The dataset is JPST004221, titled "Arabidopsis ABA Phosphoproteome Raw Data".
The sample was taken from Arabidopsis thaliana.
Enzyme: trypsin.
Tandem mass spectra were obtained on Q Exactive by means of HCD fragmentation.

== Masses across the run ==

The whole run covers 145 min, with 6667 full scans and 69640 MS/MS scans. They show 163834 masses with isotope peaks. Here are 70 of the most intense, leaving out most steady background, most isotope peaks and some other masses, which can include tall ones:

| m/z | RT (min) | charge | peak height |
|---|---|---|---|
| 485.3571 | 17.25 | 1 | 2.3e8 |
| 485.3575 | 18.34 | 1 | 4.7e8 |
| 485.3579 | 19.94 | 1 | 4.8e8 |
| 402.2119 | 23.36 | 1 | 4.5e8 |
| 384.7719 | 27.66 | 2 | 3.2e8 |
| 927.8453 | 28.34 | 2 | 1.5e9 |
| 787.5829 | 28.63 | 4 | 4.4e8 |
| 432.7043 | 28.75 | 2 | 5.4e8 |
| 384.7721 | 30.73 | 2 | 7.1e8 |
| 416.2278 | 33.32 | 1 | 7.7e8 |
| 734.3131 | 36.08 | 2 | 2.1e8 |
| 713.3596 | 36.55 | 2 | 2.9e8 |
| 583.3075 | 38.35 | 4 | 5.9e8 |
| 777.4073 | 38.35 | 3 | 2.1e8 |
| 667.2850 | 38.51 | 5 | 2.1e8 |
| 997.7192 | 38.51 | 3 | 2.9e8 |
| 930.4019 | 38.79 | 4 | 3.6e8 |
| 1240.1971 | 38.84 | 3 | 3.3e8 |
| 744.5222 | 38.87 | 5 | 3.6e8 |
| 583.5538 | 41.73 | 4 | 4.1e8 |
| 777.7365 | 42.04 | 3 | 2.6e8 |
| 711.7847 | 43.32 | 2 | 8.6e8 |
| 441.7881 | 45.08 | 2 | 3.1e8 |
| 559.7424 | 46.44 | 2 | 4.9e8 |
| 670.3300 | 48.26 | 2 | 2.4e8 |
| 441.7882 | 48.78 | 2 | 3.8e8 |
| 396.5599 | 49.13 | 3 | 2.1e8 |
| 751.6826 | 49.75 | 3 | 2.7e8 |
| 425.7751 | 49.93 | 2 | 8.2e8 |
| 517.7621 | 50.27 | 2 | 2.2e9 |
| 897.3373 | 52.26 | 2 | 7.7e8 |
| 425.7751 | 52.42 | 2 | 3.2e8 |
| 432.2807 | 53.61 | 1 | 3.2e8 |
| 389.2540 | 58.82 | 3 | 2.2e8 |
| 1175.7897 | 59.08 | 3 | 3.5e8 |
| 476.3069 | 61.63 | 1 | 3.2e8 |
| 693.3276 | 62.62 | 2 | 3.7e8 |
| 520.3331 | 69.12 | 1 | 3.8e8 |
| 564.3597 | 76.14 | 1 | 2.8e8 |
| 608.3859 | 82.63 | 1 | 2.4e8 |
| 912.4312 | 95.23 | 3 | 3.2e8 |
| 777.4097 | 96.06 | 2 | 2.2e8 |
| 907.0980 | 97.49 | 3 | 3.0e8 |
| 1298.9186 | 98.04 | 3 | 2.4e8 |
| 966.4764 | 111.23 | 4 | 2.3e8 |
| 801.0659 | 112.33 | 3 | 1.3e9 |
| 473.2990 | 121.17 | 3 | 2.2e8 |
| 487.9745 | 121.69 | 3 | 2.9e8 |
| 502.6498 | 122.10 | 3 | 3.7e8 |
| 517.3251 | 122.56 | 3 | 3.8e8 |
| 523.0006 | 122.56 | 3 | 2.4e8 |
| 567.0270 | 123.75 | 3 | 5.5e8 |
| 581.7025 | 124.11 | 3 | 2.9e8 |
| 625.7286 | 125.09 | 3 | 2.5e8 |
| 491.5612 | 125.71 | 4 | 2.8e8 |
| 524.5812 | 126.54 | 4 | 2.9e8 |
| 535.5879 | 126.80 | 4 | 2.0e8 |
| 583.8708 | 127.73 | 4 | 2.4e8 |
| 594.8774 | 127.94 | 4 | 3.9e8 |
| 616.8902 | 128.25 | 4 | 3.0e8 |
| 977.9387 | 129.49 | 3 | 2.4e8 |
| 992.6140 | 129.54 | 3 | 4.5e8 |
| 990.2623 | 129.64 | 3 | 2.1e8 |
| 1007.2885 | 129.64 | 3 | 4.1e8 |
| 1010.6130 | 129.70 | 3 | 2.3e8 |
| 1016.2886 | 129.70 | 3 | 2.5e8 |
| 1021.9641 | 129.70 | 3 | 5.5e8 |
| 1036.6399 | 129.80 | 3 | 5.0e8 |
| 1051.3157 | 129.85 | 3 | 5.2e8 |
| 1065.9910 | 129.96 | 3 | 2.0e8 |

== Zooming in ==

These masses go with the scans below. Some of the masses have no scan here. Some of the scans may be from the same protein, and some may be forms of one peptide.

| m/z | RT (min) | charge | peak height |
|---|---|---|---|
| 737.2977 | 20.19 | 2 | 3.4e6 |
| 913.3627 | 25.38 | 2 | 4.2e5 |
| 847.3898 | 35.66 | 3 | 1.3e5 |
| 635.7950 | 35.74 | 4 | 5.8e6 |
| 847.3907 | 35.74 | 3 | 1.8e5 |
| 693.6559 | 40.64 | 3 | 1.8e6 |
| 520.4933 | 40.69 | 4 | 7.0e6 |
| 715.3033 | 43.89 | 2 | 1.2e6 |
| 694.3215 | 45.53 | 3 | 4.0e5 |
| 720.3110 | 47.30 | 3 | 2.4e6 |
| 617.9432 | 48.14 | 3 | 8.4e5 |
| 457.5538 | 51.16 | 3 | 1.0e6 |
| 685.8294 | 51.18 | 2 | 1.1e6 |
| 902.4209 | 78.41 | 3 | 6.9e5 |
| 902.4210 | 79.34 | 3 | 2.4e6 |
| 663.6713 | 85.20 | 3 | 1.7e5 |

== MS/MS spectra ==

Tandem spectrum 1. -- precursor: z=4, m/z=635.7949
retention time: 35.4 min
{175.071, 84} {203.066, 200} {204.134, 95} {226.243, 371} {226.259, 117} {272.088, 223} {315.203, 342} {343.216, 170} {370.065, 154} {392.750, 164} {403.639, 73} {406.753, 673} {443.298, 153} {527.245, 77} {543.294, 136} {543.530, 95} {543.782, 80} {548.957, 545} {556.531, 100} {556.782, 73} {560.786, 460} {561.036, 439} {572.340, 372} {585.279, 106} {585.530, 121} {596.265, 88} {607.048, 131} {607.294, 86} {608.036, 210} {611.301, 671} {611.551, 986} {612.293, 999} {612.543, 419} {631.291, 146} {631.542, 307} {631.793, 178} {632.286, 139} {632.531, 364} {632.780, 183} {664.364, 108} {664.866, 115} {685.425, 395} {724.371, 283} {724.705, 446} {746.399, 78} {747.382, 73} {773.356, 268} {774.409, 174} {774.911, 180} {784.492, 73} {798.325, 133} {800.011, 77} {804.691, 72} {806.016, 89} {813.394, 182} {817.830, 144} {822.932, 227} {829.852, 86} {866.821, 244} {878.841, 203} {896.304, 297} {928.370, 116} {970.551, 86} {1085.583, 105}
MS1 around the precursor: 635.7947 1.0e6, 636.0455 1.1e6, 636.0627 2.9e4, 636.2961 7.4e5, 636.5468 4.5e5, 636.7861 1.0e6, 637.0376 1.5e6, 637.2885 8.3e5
Annotation:
- 315.20: y3
- 443.30: y4
- 572.34: y5
- 685.43: y6
- 343.22: y6++
- 784.49: y7
- 392.75: y7++
- 970.55: y9
- 1085.58: y10
- 543.29: y10++
- 664.36: y12++
- 774.41: y14++
- 822.93: y15++
- 548.96: y15+++
- 724.37: y20+++
- 543.53: y20++++
- 585.28: y21++++
- 203.07: b2
- 370.07: b3
- 896.30: b8
- 878.84: b16++
- 928.37: b17++
- 272.09: b3-H3PO4
- 798.33: b8-H3PO4
- 829.85: b16-H3PO4++
- 175.07: a2
- 611.30: parent-H3PO4++++
- 631.29: parent-H2O++++
- 631.54: parent-NH3++++
- 527.25: int(PGKDE)
- 543.78: y20++++ 13C
- 585.53: y21++++ 13C
- 611.55: parent-H3PO4++++ 13C
- 631.79: parent-NH3++++ 13C
- 664.87: y12++ 13C
- 724.71: y20+++ 13C
- 774.91: y14++ 13C
First choice: SDS(ph)PGKDEPGYNKN(deam)GEVLEKPAK - 0.90

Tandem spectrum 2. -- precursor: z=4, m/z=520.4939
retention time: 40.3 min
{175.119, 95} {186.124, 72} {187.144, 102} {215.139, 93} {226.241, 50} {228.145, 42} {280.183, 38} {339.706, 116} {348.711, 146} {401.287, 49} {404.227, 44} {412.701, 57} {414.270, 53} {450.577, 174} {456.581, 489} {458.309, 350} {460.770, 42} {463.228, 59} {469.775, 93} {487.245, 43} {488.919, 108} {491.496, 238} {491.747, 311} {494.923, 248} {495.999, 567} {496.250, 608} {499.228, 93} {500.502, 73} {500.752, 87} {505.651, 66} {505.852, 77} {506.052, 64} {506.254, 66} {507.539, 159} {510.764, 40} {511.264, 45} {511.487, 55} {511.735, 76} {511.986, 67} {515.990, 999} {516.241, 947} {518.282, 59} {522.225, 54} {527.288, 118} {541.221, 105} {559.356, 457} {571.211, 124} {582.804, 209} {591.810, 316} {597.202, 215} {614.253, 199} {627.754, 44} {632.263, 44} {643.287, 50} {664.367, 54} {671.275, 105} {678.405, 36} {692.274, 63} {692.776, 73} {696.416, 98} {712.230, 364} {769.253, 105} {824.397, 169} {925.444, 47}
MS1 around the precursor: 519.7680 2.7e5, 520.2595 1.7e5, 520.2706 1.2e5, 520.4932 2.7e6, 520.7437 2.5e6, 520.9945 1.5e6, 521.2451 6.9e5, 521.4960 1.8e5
Annotation:
- 175.12: y1
- 401.29: y3
- 458.31: y4
- 559.36: y5
- 280.18: y5++
- 696.42: y6
- 348.71: y6++
- 469.78: y8++
- 527.29: y9++
- 591.81: y10++
- 456.58: y12+++
- 494.92: y13+++
- 228.15: b2
- 597.20: b5
- 712.23: b6
- 769.25: b7
- 571.21: b10++
- 627.75: b11++
- 692.27: b12++
- 507.54: b13+++
- 541.22: b14+++
- 678.41: y6-H2O
- 339.71: y6-H2O++
- 404.23: y7-H2O++
- 460.77: y8-H2O++
- 518.28: y9-H2O++
- 582.80: y10-H2O++
- 499.23: b5-H3PO4
- 614.25: b6-H3PO4
- 671.28: b7-H3PO4
- 522.23: b10-H3PO4++
- 643.29: b12-H3PO4++
- 496.00: parent-H3PO4++++
- 515.99: parent-H2O++++
- 516.24: parent-NH3++++
- 186.12: int(GK)
- 496.25: parent-H3PO4++++ 13C
- 692.78: b12++ 13C
First choice: ARS(ph)SDDGKEDIEHTGILR - 0.65 / ARSS(ph)DDGKEDIEHTGILR - 0.35

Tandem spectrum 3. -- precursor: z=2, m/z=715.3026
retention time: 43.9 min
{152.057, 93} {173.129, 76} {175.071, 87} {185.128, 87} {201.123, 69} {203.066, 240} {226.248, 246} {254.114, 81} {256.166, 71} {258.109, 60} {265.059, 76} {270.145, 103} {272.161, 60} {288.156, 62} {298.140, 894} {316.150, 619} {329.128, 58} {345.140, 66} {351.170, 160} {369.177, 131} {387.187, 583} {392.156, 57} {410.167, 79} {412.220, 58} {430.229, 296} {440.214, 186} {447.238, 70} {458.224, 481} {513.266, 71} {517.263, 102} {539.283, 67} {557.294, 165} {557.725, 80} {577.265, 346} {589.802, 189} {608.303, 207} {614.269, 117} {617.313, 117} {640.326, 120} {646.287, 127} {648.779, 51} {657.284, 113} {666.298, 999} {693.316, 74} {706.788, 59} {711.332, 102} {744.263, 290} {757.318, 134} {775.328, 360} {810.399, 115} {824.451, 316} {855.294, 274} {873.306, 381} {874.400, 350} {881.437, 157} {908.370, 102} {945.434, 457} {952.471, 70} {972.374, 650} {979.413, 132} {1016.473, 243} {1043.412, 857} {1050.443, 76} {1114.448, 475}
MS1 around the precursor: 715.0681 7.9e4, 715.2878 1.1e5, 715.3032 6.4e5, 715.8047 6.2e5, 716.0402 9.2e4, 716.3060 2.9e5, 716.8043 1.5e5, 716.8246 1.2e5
Annotation:
- 351.17: y3
- 577.27: y5
- 744.26: y6
- 873.31: y7
- 972.37: y8
- 1043.41: y9
- 1114.45: y10
- 557.73: y10++
- 614.27: y11++
- 203.07: b2
- 316.15: b3
- 387.19: b4
- 458.22: b5
- 557.29: b6
- 513.27: y5-CH4SO
- 646.29: y6-H3PO4
- 775.33: y7-H3PO4
- 855.29: y7-H2O
- 874.40: y8-H3PO4
- 908.37: y8-CH4SO
- 945.43: y9-H3PO4
- 979.41: y9-CH4SO
- 1016.47: y10-H3PO4
- 1050.44: y10-CH4SO
- 648.78: y12-H2O++
- 298.14: b3-H2O
- 369.18: b4-H2O
- 440.21: b5-H2O
- 539.28: b6-H2O
- 175.07: a2
- 288.16: a3
- 430.23: a5
- 706.79: parent-NH3++
- 173.13: int(SL-CO)
- 185.13: int(LA)
- 201.12: int(SL)
- 256.17: int(LAA)
- 265.06: int(S(ph)P)
- 272.16: int(SLA)
First choice: DSLAAVES(ph)PEGM(ox)K - 0.99

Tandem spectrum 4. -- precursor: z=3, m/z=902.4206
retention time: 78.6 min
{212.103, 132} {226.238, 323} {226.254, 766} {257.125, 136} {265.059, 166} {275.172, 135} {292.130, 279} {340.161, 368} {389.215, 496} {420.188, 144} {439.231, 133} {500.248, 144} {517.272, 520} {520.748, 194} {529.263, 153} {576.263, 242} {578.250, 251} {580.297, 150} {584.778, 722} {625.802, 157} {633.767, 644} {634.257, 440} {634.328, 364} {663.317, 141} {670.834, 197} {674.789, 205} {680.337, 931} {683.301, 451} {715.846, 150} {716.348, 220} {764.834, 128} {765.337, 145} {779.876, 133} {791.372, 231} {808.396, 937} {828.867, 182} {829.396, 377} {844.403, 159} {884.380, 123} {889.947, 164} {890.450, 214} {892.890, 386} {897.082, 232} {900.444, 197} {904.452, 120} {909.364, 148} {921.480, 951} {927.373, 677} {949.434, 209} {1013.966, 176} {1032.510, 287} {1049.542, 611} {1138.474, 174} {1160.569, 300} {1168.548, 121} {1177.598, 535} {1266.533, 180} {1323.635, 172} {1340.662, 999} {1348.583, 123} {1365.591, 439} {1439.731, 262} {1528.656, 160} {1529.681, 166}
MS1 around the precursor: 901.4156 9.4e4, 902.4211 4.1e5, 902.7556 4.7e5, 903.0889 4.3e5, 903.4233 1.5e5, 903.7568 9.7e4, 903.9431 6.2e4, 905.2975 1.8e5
Annotation:
- 275.17: y2
- 389.22: y3
- 517.27: y4
- 680.34: y5
- 808.40: y6
- 921.48: y7
- 1049.54: y8
- 1177.60: y9
- 1340.66: y10
- 670.83: y10++
- 1439.73: y11
- 889.95: y14++
- 265.06: b2
- 927.37: b8
- 1138.47: b10
- 1266.53: b11
- 633.77: b11++
- 1365.59: b12
- 683.30: b12++
- 1528.66: b13
- 764.83: b13++
- 828.87: b14++
- 892.89: b15++
- 949.43: b16++
- 500.25: y4-NH3
- 663.32: y5-NH3
- 791.37: y6-NH3
- 904.45: y7-NH3
- 1032.51: y8-NH3
- 1160.57: y9-NH3
- 1323.64: y10-NH3
- 829.40: b8-H3PO4
- 909.36: b8-H2O
- 520.75: b10-H3PO4++
- 1168.55: b11-H3PO4
- 584.78: b11-H3PO4++
- 674.79: b12-NH3++
- 715.85: b13-H3PO4++
- 779.88: b14-H3PO4++
- 884.38: b15-NH3++
- 900.44: b16-H3PO4++
- 212.10: int(PN)
- 257.13: int(QQ)
- 292.13: int(YQ)
- 340.16: int(PNQ)
- 420.19: int(YQQ)
- 439.23: int(LNPN)
- 716.35: b13-H3PO4++ 13C
- 765.34: b13++ 13C
- 890.45: y14++ 13C
First choice: S(ph)PSPNHLNPNQVYQQLQYQNQK - 0.55 / SPS(ph)PNHLNPNQVYQQLQYQNQK - 0.40

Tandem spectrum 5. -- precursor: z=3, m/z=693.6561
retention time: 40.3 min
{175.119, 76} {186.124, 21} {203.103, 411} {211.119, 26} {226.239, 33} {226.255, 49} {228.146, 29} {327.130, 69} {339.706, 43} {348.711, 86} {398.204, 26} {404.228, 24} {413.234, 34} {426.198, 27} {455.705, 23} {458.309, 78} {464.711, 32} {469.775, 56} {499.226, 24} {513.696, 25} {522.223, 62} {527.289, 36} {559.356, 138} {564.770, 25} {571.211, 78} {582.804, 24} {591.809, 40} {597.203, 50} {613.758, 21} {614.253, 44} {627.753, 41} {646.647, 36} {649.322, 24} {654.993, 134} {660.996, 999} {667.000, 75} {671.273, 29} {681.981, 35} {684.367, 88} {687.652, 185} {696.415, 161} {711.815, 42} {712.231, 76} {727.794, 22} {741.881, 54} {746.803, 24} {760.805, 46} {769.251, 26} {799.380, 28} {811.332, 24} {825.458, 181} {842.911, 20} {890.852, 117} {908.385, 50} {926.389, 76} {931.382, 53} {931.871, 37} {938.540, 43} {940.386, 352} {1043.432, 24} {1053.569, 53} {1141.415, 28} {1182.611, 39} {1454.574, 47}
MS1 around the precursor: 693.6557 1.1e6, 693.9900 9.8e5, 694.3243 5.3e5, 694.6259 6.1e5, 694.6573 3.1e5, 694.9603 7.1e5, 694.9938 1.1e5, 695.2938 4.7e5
Annotation:
- 175.12: y1
- 458.31: y4
- 559.36: y5
- 696.42: y6
- 348.71: y6++
- 825.46: y7
- 413.23: y7++
- 938.54: y8
- 469.78: y8++
- 1053.57: y9
- 527.29: y9++
- 1182.61: y10
- 591.81: y10++
- 684.37: y12++
- 741.88: y13++
- 842.91: y15++
- 228.15: b2
- 597.20: b5
- 712.23: b6
- 769.25: b7
- 513.70: b9++
- 1141.42: b10
- 571.21: b10++
- 627.75: b11++
- 760.81: b13++
- 811.33: b14++
- 339.71: y6-H2O++
- 404.23: y7-H2O++
- 582.80: y10-H2O++
- 211.12: b2-NH3
- 499.23: b5-H3PO4
- 614.25: b6-H3PO4
- 671.27: b7-H3PO4
- 464.71: b9-H3PO4++
- 1043.43: b10-H3PO4
- 522.22: b10-H3PO4++
- 711.82: b13-H3PO4++
- 661.00: parent-H3PO4+++
- 687.65: parent-H2O+++
- 186.12: int(GK)
First choice: ARS(ph)SDDGKEDIEHTGILR - 0.90 / ARSS(ph)DDGKEDIEHTGILR - 0.10

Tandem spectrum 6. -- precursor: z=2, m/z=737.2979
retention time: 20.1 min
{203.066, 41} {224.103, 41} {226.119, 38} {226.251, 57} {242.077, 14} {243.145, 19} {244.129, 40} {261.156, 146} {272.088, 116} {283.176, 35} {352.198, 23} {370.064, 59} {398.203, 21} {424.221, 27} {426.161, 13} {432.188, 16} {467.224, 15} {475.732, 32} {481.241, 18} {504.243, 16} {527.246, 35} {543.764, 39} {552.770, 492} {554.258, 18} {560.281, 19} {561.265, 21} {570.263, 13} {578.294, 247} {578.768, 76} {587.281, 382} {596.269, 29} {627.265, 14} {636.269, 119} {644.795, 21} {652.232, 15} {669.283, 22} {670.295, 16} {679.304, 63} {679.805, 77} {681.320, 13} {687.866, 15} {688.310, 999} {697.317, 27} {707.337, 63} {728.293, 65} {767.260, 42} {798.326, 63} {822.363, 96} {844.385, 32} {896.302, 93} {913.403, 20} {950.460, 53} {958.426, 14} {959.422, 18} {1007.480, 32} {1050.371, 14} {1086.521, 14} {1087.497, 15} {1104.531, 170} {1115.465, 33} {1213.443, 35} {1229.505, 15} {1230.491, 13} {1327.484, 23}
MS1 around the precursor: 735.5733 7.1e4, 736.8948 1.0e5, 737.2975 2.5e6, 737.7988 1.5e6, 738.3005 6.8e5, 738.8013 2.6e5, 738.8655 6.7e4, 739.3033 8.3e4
Relative to scan 1, this peptide measures about 1066.57 Da lighter. Recurring here: scan 1's b2, b3 and b8.
Annotation:
- 261.16: y2
- 424.22: y3
- 481.24: y4
- 578.29: y5
- 707.34: y6
- 822.36: y7
- 950.46: y8
- 475.73: y8++
- 1007.48: y9
- 504.24: y9++
- 1104.53: y10
- 552.77: y10++
- 636.27: y11++
- 203.07: b2
- 370.06: b3
- 652.23: b6
- 767.26: b7
- 896.30: b8
- 1050.37: b10
- 1213.44: b11
- 1327.48: b12
- 243.15: y2-H2O
- 244.13: y2-NH3
- 561.27: y5-NH3
- 467.22: y8-NH3++
- 1086.52: y10-H2O
- 1087.50: y10-NH3
- 543.76: y10-H2O++
- 587.28: y11-H3PO4++
- 627.27: y11-H2O++
- 644.80: y12-H3PO4++
- 272.09: b3-H3PO4
- 426.16: b5-H3PO4
- 554.26: b6-H3PO4
- 669.28: b7-H3PO4
- 798.33: b8-H3PO4
- 1115.47: b11-H3PO4
- 1229.51: b12-H3PO4
- 688.31: parent-H3PO4++
- 728.29: parent-H2O++
- 283.18: int(PGK)
- 398.20: int(PGKD)
- 432.19: int(PGYN)
- 527.25: int(PGKDE)
First choice: SDS(ph)PGKDEPGYNK - 0.99

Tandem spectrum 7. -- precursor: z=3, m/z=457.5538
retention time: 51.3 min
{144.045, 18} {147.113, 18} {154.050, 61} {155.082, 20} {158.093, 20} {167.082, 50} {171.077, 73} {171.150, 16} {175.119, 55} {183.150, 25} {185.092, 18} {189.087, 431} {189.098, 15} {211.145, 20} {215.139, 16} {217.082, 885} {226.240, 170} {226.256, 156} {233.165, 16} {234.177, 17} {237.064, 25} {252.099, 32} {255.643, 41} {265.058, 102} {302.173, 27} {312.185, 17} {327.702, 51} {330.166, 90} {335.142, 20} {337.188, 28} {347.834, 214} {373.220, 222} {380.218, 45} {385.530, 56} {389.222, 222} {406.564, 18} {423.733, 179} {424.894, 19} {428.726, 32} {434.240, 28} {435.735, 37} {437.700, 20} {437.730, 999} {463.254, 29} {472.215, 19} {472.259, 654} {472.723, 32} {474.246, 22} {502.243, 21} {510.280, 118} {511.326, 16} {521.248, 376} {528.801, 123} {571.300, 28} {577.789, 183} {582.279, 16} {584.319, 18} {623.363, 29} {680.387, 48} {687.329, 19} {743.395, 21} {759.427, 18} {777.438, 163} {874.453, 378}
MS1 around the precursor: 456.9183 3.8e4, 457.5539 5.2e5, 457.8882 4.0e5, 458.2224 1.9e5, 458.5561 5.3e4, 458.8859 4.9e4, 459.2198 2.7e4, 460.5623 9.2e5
Annotation:
- 175.12: y1
- 373.22: y3
- 510.28: y4
- 255.64: y4++
- 623.36: y5
- 312.19: y5++
- 680.39: y6
- 777.44: y7
- 389.22: y7++
- 472.72: y8++
- 521.25: y9++
- 347.83: y9+++
- 577.79: y10++
- 385.53: y10+++
- 217.08: b2
- 330.17: b3
- 158.09: y1-NH3
- 759.43: y7-H2O
- 380.22: y7-H2O++
- 423.73: y8-H3PO4++
- 472.26: y9-H3PO4++
- 528.80: y10-H3PO4++
- 189.09: a2
- 302.17: a3
- 424.89: parent-H3PO4+++
- 155.08: int(PG)
- 183.15: int(IP-CO)
- 211.15: int(IP)
- 237.06: int(PS(ph)-CO)
- 265.06: int(PS(ph))
First choice: SEIPS(ph)PGLHPTR - 0.99

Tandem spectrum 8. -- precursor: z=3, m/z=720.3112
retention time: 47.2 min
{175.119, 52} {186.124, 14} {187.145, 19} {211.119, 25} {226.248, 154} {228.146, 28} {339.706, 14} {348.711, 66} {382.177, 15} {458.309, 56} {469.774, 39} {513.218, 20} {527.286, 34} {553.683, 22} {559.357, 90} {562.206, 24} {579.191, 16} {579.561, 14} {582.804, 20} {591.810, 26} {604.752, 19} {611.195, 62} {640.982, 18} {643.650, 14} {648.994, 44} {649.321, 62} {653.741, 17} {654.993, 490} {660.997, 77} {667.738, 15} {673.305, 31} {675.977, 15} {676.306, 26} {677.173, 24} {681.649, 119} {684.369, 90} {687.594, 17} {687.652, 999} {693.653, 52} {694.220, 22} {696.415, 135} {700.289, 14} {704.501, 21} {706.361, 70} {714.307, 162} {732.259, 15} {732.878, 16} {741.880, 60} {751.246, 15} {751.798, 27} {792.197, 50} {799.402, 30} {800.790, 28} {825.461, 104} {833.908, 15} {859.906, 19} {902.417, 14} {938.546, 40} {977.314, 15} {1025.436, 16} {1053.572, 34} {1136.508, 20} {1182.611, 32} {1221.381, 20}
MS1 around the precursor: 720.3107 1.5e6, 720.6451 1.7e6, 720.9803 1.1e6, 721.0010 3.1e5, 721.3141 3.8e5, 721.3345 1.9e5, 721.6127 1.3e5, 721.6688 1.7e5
Compared with scan 5, this peptide measures about 79.97 Da heavier. The peaks in common include that scan's y8, y8++, y9, y9++, y10, y10++, y12++ and y13++. Moved by the same mass, divided by the ion's charge: scan 5's b5 to 677.17, b6 to 792.20, b9++ to 553.68, b10 to 1221.38, b10++ to 611.20.
Annotation:
- 175.12: y1
- 458.31: y4
- 559.36: y5
- 696.42: y6
- 348.71: y6++
- 825.46: y7
- 938.55: y8
- 469.77: y8++
- 1053.57: y9
- 527.29: y9++
- 1182.61: y10
- 591.81: y10++
- 684.37: y12++
- 741.88: y13++
- 799.40: y14++
- 228.15: b2
- 677.17: b5
- 792.20: b6
- 977.31: b8
- 553.68: b9++
- 1221.38: b10
- 611.20: b10++
- 667.74: b11++
- 732.26: b12++
- 800.79: b13++
- 339.71: y6-H2O++
- 582.80: y10-H2O++
- 732.88: y13-H2O++
- 833.91: y15-H3PO4++
- 211.12: b2-NH3
- 579.19: b5-H3PO4
- 694.22: b6-H3PO4
- 751.25: b7-H3PO4
- 562.21: b10-H3PO4++
- 751.80: b13-H3PO4++
- 687.65: parent-H3PO4+++
- 714.31: parent-H2O+++
- 186.12: int(GK)
First choice: ARS(ph)S(ph)DDGKEDIEHTGILR - 0.99

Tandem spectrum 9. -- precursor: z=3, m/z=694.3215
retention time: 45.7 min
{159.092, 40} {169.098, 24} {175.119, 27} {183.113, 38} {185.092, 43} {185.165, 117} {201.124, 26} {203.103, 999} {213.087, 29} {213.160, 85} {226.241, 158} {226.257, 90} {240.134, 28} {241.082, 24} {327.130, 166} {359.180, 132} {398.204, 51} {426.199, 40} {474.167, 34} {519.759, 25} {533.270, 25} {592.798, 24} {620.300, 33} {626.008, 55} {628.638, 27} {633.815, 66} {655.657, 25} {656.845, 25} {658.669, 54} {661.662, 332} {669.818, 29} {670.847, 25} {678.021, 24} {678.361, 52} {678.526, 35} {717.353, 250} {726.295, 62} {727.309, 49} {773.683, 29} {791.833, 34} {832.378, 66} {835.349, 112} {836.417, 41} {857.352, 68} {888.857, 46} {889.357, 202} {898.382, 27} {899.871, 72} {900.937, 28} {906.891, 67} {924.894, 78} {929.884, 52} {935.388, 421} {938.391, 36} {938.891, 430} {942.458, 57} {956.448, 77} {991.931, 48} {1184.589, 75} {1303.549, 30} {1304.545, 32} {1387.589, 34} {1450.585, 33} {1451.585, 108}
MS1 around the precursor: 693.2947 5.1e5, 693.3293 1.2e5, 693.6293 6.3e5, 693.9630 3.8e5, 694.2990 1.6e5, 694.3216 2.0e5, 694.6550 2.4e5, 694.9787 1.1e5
Annotation:
- 175.12: y1
- 533.27: y5
- 620.30: y6
- 717.35: y7
- 359.18: y7++
- 832.38: y8
- 1184.59: y12
- 592.80: y12++
- 656.85: y13++
- 836.42: y16++
- 900.94: y17++
- 942.46: y18-H3PO4++
- 183.11: b2-H3PO4
- 519.76: b10-H3PO4++
- 633.82: b12-H3PO4++
- 661.66: parent-H3PO4+++
- 240.13: int(PAA)
First choice: VT(ph)ETEEKPAALDPSSEAAR - 0.85 / VTET(ph)EEKPAALDPSSEAAR - 0.15

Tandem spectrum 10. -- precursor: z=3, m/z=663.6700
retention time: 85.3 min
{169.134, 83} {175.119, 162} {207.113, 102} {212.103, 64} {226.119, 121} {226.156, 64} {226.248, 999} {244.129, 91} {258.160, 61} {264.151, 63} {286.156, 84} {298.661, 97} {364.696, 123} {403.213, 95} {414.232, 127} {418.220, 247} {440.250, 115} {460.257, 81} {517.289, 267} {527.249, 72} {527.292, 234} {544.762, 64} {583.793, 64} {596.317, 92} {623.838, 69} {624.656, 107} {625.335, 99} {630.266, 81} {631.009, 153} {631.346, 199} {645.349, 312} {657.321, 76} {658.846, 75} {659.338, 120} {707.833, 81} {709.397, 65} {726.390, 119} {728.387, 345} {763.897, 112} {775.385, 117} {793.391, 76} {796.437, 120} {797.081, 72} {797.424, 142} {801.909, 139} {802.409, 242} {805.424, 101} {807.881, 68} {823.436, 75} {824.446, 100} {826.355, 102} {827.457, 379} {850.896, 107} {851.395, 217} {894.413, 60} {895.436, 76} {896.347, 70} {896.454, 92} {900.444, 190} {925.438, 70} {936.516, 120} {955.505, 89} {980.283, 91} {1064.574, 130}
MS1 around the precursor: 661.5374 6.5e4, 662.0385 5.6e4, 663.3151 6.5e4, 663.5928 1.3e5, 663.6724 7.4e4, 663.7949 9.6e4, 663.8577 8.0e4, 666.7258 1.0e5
Annotation:
- 175.12: y1
- 418.22: y3
- 517.29: y4
- 645.35: y6
- 826.36: y7
- 925.44: y8
- 527.25: y9++
- 583.79: y10++
- 775.39: y14++
- 244.13: b2
- 440.25: b4
- 823.44: b8
- 936.52: b9
- 1064.57: b10
- 286.16: y5-NH3++
- 728.39: y7-H3PO4
- 364.70: y7-H3PO4++
- 827.46: y8-H3PO4
- 414.23: y8-H3PO4++
- 955.51: y9-H3PO4
- 726.39: y14-H3PO4++
- 824.45: y16-H3PO4++
- 226.12: b2-H2O
- 805.42: b8-H2O
- 403.21: b8-H2O++
- 623.84: b12-H3PO4++
- 631.01: parent-H3PO4+++
- 212.10: int(PN)
- 226.16: int(KP)
- 625.34: int(PNATLQ)
- 631.35: parent-H3PO4+++ 13C
First choice: DKPVPNATLQVT(ph)GAVGWR - 0.99

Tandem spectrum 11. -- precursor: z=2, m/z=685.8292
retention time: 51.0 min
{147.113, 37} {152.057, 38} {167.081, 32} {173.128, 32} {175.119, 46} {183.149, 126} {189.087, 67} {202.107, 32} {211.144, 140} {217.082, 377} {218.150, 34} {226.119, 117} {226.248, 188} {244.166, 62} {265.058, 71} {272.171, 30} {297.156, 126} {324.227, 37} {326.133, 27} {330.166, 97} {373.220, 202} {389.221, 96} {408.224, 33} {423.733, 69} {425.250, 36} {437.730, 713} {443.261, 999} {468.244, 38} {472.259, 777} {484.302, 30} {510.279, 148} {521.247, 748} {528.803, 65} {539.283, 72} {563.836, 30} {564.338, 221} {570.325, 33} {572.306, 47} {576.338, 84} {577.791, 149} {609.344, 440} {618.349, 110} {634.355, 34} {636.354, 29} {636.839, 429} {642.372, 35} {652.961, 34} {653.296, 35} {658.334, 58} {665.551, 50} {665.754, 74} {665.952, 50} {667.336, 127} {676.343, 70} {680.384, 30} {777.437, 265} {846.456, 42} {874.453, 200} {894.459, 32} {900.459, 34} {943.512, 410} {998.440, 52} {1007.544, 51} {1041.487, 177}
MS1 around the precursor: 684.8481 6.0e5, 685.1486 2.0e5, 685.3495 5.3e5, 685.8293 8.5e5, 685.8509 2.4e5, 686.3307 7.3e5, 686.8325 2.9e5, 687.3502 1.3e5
Same neutral mass as scan 7, at another charge and at about the same time. Shared peaks include that scan's y1, y3, y4, y6, y7, y7++, y9++ and y10++.
Annotation:
- 175.12: y1
- 373.22: y3
- 510.28: y4
- 680.38: y6
- 777.44: y7
- 389.22: y7++
- 1041.49: y9
- 521.25: y9++
- 577.79: y10++
- 217.08: b2
- 330.17: b3
- 998.44: b9
- 846.46: y8-H3PO4
- 423.73: y8-H3PO4++
- 943.51: y9-H3PO4
- 472.26: y9-H3PO4++
- 528.80: y10-H3PO4++
- 900.46: b9-H3PO4
- 189.09: a2
- 636.84: parent-H3PO4++
- 183.15: int(IP-CO)
- 211.14: int(IP)
- 265.06: int(PS(ph))
First choice: SEIPS(ph)PGLHPTR - 0.99

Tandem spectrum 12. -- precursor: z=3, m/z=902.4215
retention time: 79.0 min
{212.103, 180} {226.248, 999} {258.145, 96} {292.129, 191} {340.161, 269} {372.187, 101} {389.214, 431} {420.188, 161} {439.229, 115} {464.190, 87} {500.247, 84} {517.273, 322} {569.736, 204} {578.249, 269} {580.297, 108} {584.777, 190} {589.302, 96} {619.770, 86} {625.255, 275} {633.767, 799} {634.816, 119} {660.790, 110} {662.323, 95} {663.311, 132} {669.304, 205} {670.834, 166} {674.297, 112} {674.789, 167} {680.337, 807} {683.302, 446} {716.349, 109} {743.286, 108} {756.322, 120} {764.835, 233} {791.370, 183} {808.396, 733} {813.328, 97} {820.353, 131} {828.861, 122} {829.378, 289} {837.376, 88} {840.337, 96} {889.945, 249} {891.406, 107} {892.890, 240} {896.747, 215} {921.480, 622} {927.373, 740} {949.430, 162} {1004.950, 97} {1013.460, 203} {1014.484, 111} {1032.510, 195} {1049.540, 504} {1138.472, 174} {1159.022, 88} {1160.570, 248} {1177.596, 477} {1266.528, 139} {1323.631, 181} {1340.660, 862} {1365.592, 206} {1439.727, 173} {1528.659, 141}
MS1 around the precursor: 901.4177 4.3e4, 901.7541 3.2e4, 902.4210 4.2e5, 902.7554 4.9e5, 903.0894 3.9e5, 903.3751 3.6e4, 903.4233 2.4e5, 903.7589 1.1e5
Annotation:
- 389.21: y3
- 517.27: y4
- 680.34: y5
- 808.40: y6
- 921.48: y7
- 1049.54: y8
- 1177.60: y9
- 589.30: y9++
- 1340.66: y10
- 670.83: y10++
- 1439.73: y11
- 889.95: y14++
- 813.33: b7
- 927.37: b8
- 464.19: b8++
- 1138.47: b10
- 569.74: b10++
- 1266.53: b11
- 633.77: b11++
- 1365.59: b12
- 683.30: b12++
- 1528.66: b13
- 764.84: b13++
- 828.86: b14++
- 892.89: b15++
- 949.43: b16++
- 1013.46: b17++
- 1159.02: b19++
- 258.15: y2-NH3
- 372.19: y3-NH3
- 500.25: y4-NH3
- 663.31: y5-NH3
- 791.37: y6-NH3
- 1032.51: y8-NH3
- 1160.57: y9-NH3
- 1323.63: y10-NH3
- 662.32: y10-NH3++
- 584.78: b11-H3PO4++
- 625.26: b11-NH3++
- 674.30: b12-H2O++
- 674.79: b12-NH3++
- 756.32: b13-NH3++
- 820.35: b14-NH3++
- 1004.95: b17-NH3++
- 896.75: parent-NH3+++
- 212.10: int(PN)
- 292.13: int(YQ)
- 340.16: int(PNQ)
- 420.19: int(YQQ)
- 439.23: int(LNPN)
First choice: SPS(ph)PNHLNPNQVYQQLQYQNQK - 0.65 / S(ph)PSPNHLNPNQVYQQLQYQNQK - 0.35

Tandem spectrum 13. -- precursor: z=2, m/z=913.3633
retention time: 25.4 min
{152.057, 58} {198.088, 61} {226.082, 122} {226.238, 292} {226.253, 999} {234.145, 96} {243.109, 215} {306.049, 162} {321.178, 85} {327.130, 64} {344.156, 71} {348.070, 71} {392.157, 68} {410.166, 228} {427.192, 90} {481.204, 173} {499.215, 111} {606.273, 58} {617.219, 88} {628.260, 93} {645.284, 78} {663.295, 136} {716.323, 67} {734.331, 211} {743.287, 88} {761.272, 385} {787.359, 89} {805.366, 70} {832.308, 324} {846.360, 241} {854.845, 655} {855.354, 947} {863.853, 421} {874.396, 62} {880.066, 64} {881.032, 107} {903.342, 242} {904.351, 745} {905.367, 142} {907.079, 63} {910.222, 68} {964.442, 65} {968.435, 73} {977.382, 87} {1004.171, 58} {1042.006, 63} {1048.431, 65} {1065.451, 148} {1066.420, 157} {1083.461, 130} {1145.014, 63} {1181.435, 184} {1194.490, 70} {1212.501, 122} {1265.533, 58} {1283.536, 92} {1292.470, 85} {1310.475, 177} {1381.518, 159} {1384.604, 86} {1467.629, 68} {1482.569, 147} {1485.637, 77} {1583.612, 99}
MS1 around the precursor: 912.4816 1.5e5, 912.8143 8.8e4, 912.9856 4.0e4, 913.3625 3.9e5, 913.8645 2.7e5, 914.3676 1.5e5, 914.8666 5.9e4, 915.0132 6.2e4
Annotation:
- 234.15: y2
- 321.18: y3
- 617.22: y5
- 761.27: y7
- 832.31: y8
- 903.34: y9
- 1066.42: y10
- 1181.44: y11
- 1310.48: y12
- 1381.52: y13
- 1482.57: y14
- 1583.61: y15
- 243.11: b2
- 344.16: b3
- 645.28: b6
- 1065.45: b10
- 606.27: y6-H3PO4
- 663.30: y7-H3PO4
- 734.33: y8-H3PO4
- 805.37: y9-H3PO4
- 968.44: y10-H3PO4
- 1083.46: y11-H3PO4
- 1212.50: y12-H3PO4
- 1292.47: y12-H2O
- 1283.54: y13-H3PO4
- 1485.64: y15-H3PO4
- 226.08: b2-NH3
- 327.13: b3-NH3
- 427.19: b4-H2O
- 499.22: b5-NH3
- 628.26: b6-NH3
- 743.29: b7-NH3
- 905.37: b8-H2O
- 977.38: b9-NH3
- 1048.43: b10-NH3
- 904.35: parent-H2O++
First choice: QNTTAEDYAAGSS(ph)ESSK - 0.80 / QNTTAEDYAAGSSES(ph)SK - 0.15

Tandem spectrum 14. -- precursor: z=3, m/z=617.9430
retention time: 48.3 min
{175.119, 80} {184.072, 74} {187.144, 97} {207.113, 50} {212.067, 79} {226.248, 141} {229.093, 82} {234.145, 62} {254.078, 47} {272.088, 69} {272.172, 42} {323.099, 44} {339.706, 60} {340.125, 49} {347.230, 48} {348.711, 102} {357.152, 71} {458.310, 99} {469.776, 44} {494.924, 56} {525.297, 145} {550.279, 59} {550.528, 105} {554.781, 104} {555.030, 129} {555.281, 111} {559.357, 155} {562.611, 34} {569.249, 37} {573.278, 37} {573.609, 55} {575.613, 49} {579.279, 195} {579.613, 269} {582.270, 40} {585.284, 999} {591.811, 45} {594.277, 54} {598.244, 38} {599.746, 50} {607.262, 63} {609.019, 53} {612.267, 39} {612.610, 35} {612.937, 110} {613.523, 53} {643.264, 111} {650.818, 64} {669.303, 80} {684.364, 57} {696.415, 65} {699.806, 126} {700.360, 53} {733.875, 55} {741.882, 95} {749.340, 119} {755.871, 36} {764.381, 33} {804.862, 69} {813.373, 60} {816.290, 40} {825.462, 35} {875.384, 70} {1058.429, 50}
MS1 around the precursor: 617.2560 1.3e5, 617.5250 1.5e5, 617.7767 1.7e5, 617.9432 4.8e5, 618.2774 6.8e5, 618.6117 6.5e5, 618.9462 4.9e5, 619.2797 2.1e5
Against scan 5, the neutral mass is about 227.14 Da lighter. Shared peaks include that scan's y5, y6, y6++, y7, y8++, y10++, y12++ and y13++.
Annotation:
- 175.12: y1
- 458.31: y4
- 559.36: y5
- 696.42: y6
- 348.71: y6++
- 825.46: y7
- 469.78: y8++
- 591.81: y10++
- 684.36: y12++
- 741.88: y13++
- 494.92: y13+++
- 339.71: y6-H2O++
- 272.09: b3-H3PO4
- 1058.43: b10-H3PO4
- 598.24: b11-H3PO4++
- 585.28: parent-H3PO4+++
- 612.27: parent-NH3+++
First choice: S(ph)SDDGKEDIEHTGILR - 0.55 / SS(ph)DDGKEDIEHTGILR - 0.45

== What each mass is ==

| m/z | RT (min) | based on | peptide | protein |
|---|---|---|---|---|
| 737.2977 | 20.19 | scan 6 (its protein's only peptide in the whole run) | SDS(ph)PGKDEPGYNK | RPM1-interacting protein 4 (RIN4) family protein (F4IV84) (rests on one peptide) |
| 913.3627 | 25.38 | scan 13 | QNTTAEDYAAGSS(ph)ESSK (site uncertain) | Clustered mitochondria protein homolog (A0A7G2EQQ3) |
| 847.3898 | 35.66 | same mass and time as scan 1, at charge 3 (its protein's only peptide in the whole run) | SDS(ph)PGKDEPGYNKN(deam)GEVLEKPAK | RPM1-interacting protein 4 (RIN4) family protein (F4IV84) (rests on one peptide) |
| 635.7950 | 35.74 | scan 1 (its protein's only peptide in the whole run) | SDS(ph)PGKDEPGYNKN(deam)GEVLEKPAK | RPM1-interacting protein 4 (RIN4) family protein (F4IV84) (rests on one peptide) |
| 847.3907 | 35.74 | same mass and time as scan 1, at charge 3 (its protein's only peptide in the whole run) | SDS(ph)PGKDEPGYNKN(deam)GEVLEKPAK | RPM1-interacting protein 4 (RIN4) family protein (F4IV84) (rests on one peptide) |
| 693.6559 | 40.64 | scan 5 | ARS(ph)SDDGKEDIEHTGILR (site uncertain) | RNA-binding (RRM/RBD/RNP motifs) family protein (F4IWB2) |
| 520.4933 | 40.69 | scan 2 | ARS(ph)SDDGKEDIEHTGILR (site uncertain) | RNA-binding (RRM/RBD/RNP motifs) family protein (F4IWB2) |
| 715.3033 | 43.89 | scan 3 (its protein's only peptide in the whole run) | DSLAAVES(ph)PEGM(ox)K | IRE3 (rests on one peptide) |
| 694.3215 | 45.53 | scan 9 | VT(ph)ETEEKPAALDPSSEAAR (site uncertain) | Clustered mitochondria protein homolog (A0A7G2EQQ3) |
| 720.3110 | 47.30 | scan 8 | ARS(ph)S(ph)DDGKEDIEHTGILR | RNA-binding (RRM/RBD/RNP motifs) family protein (F4IWB2) |
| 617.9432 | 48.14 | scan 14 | S(ph)SDDGKEDIEHTGILR (site uncertain) | RNA-binding (RRM/RBD/RNP motifs) family protein (F4IWB2) |
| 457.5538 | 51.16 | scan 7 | SEIPS(ph)PGLHPTR | hypothetical protein (A0A7G2ECQ2) |
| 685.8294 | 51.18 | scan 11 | SEIPS(ph)PGLHPTR | hypothetical protein (A0A7G2ECQ2) |
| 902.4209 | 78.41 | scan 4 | S(ph)PSPNHLNPNQVYQQLQYQNQK (site uncertain) | hypothetical protein (A0A7G2ECQ2) |
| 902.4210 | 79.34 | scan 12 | SPS(ph)PNHLNPNQVYQQLQYQNQK (site uncertain) | hypothetical protein (A0A7G2ECQ2) |
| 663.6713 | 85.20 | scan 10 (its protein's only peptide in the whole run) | DKPVPNATLQVT(ph)GAVGWR | AP2M (rests on one peptide) |

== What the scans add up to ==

- Scans 1 and 6: 2 peptides of RPM1-interacting protein 4 (RIN4) family protein (At2g04410, F4IV84). These scans cover residues 42-64 of its 73 residues.
- Scans 2, 5, 8 and 14: 2 peptides of RNA-binding (RRM/RBD/RNP motifs) family protein (At3g20890, F4IWB2). These scans cover residues 190-207 of its 292 residues.
- Scans 4, 7, 11 and 12: 2 peptides of hypothetical protein (At2g26920, A0A7G2ECQ2). These scans cover residues 296-307 and 462-483 of its 646 residues.
- Scans 9 and 13: 2 peptides of Clustered mitochondria protein homolog (AT9943_LOCUS13402, A0A7G2EQQ3). These scans cover residues 769-785 and 1439-1457 of its 1634 residues.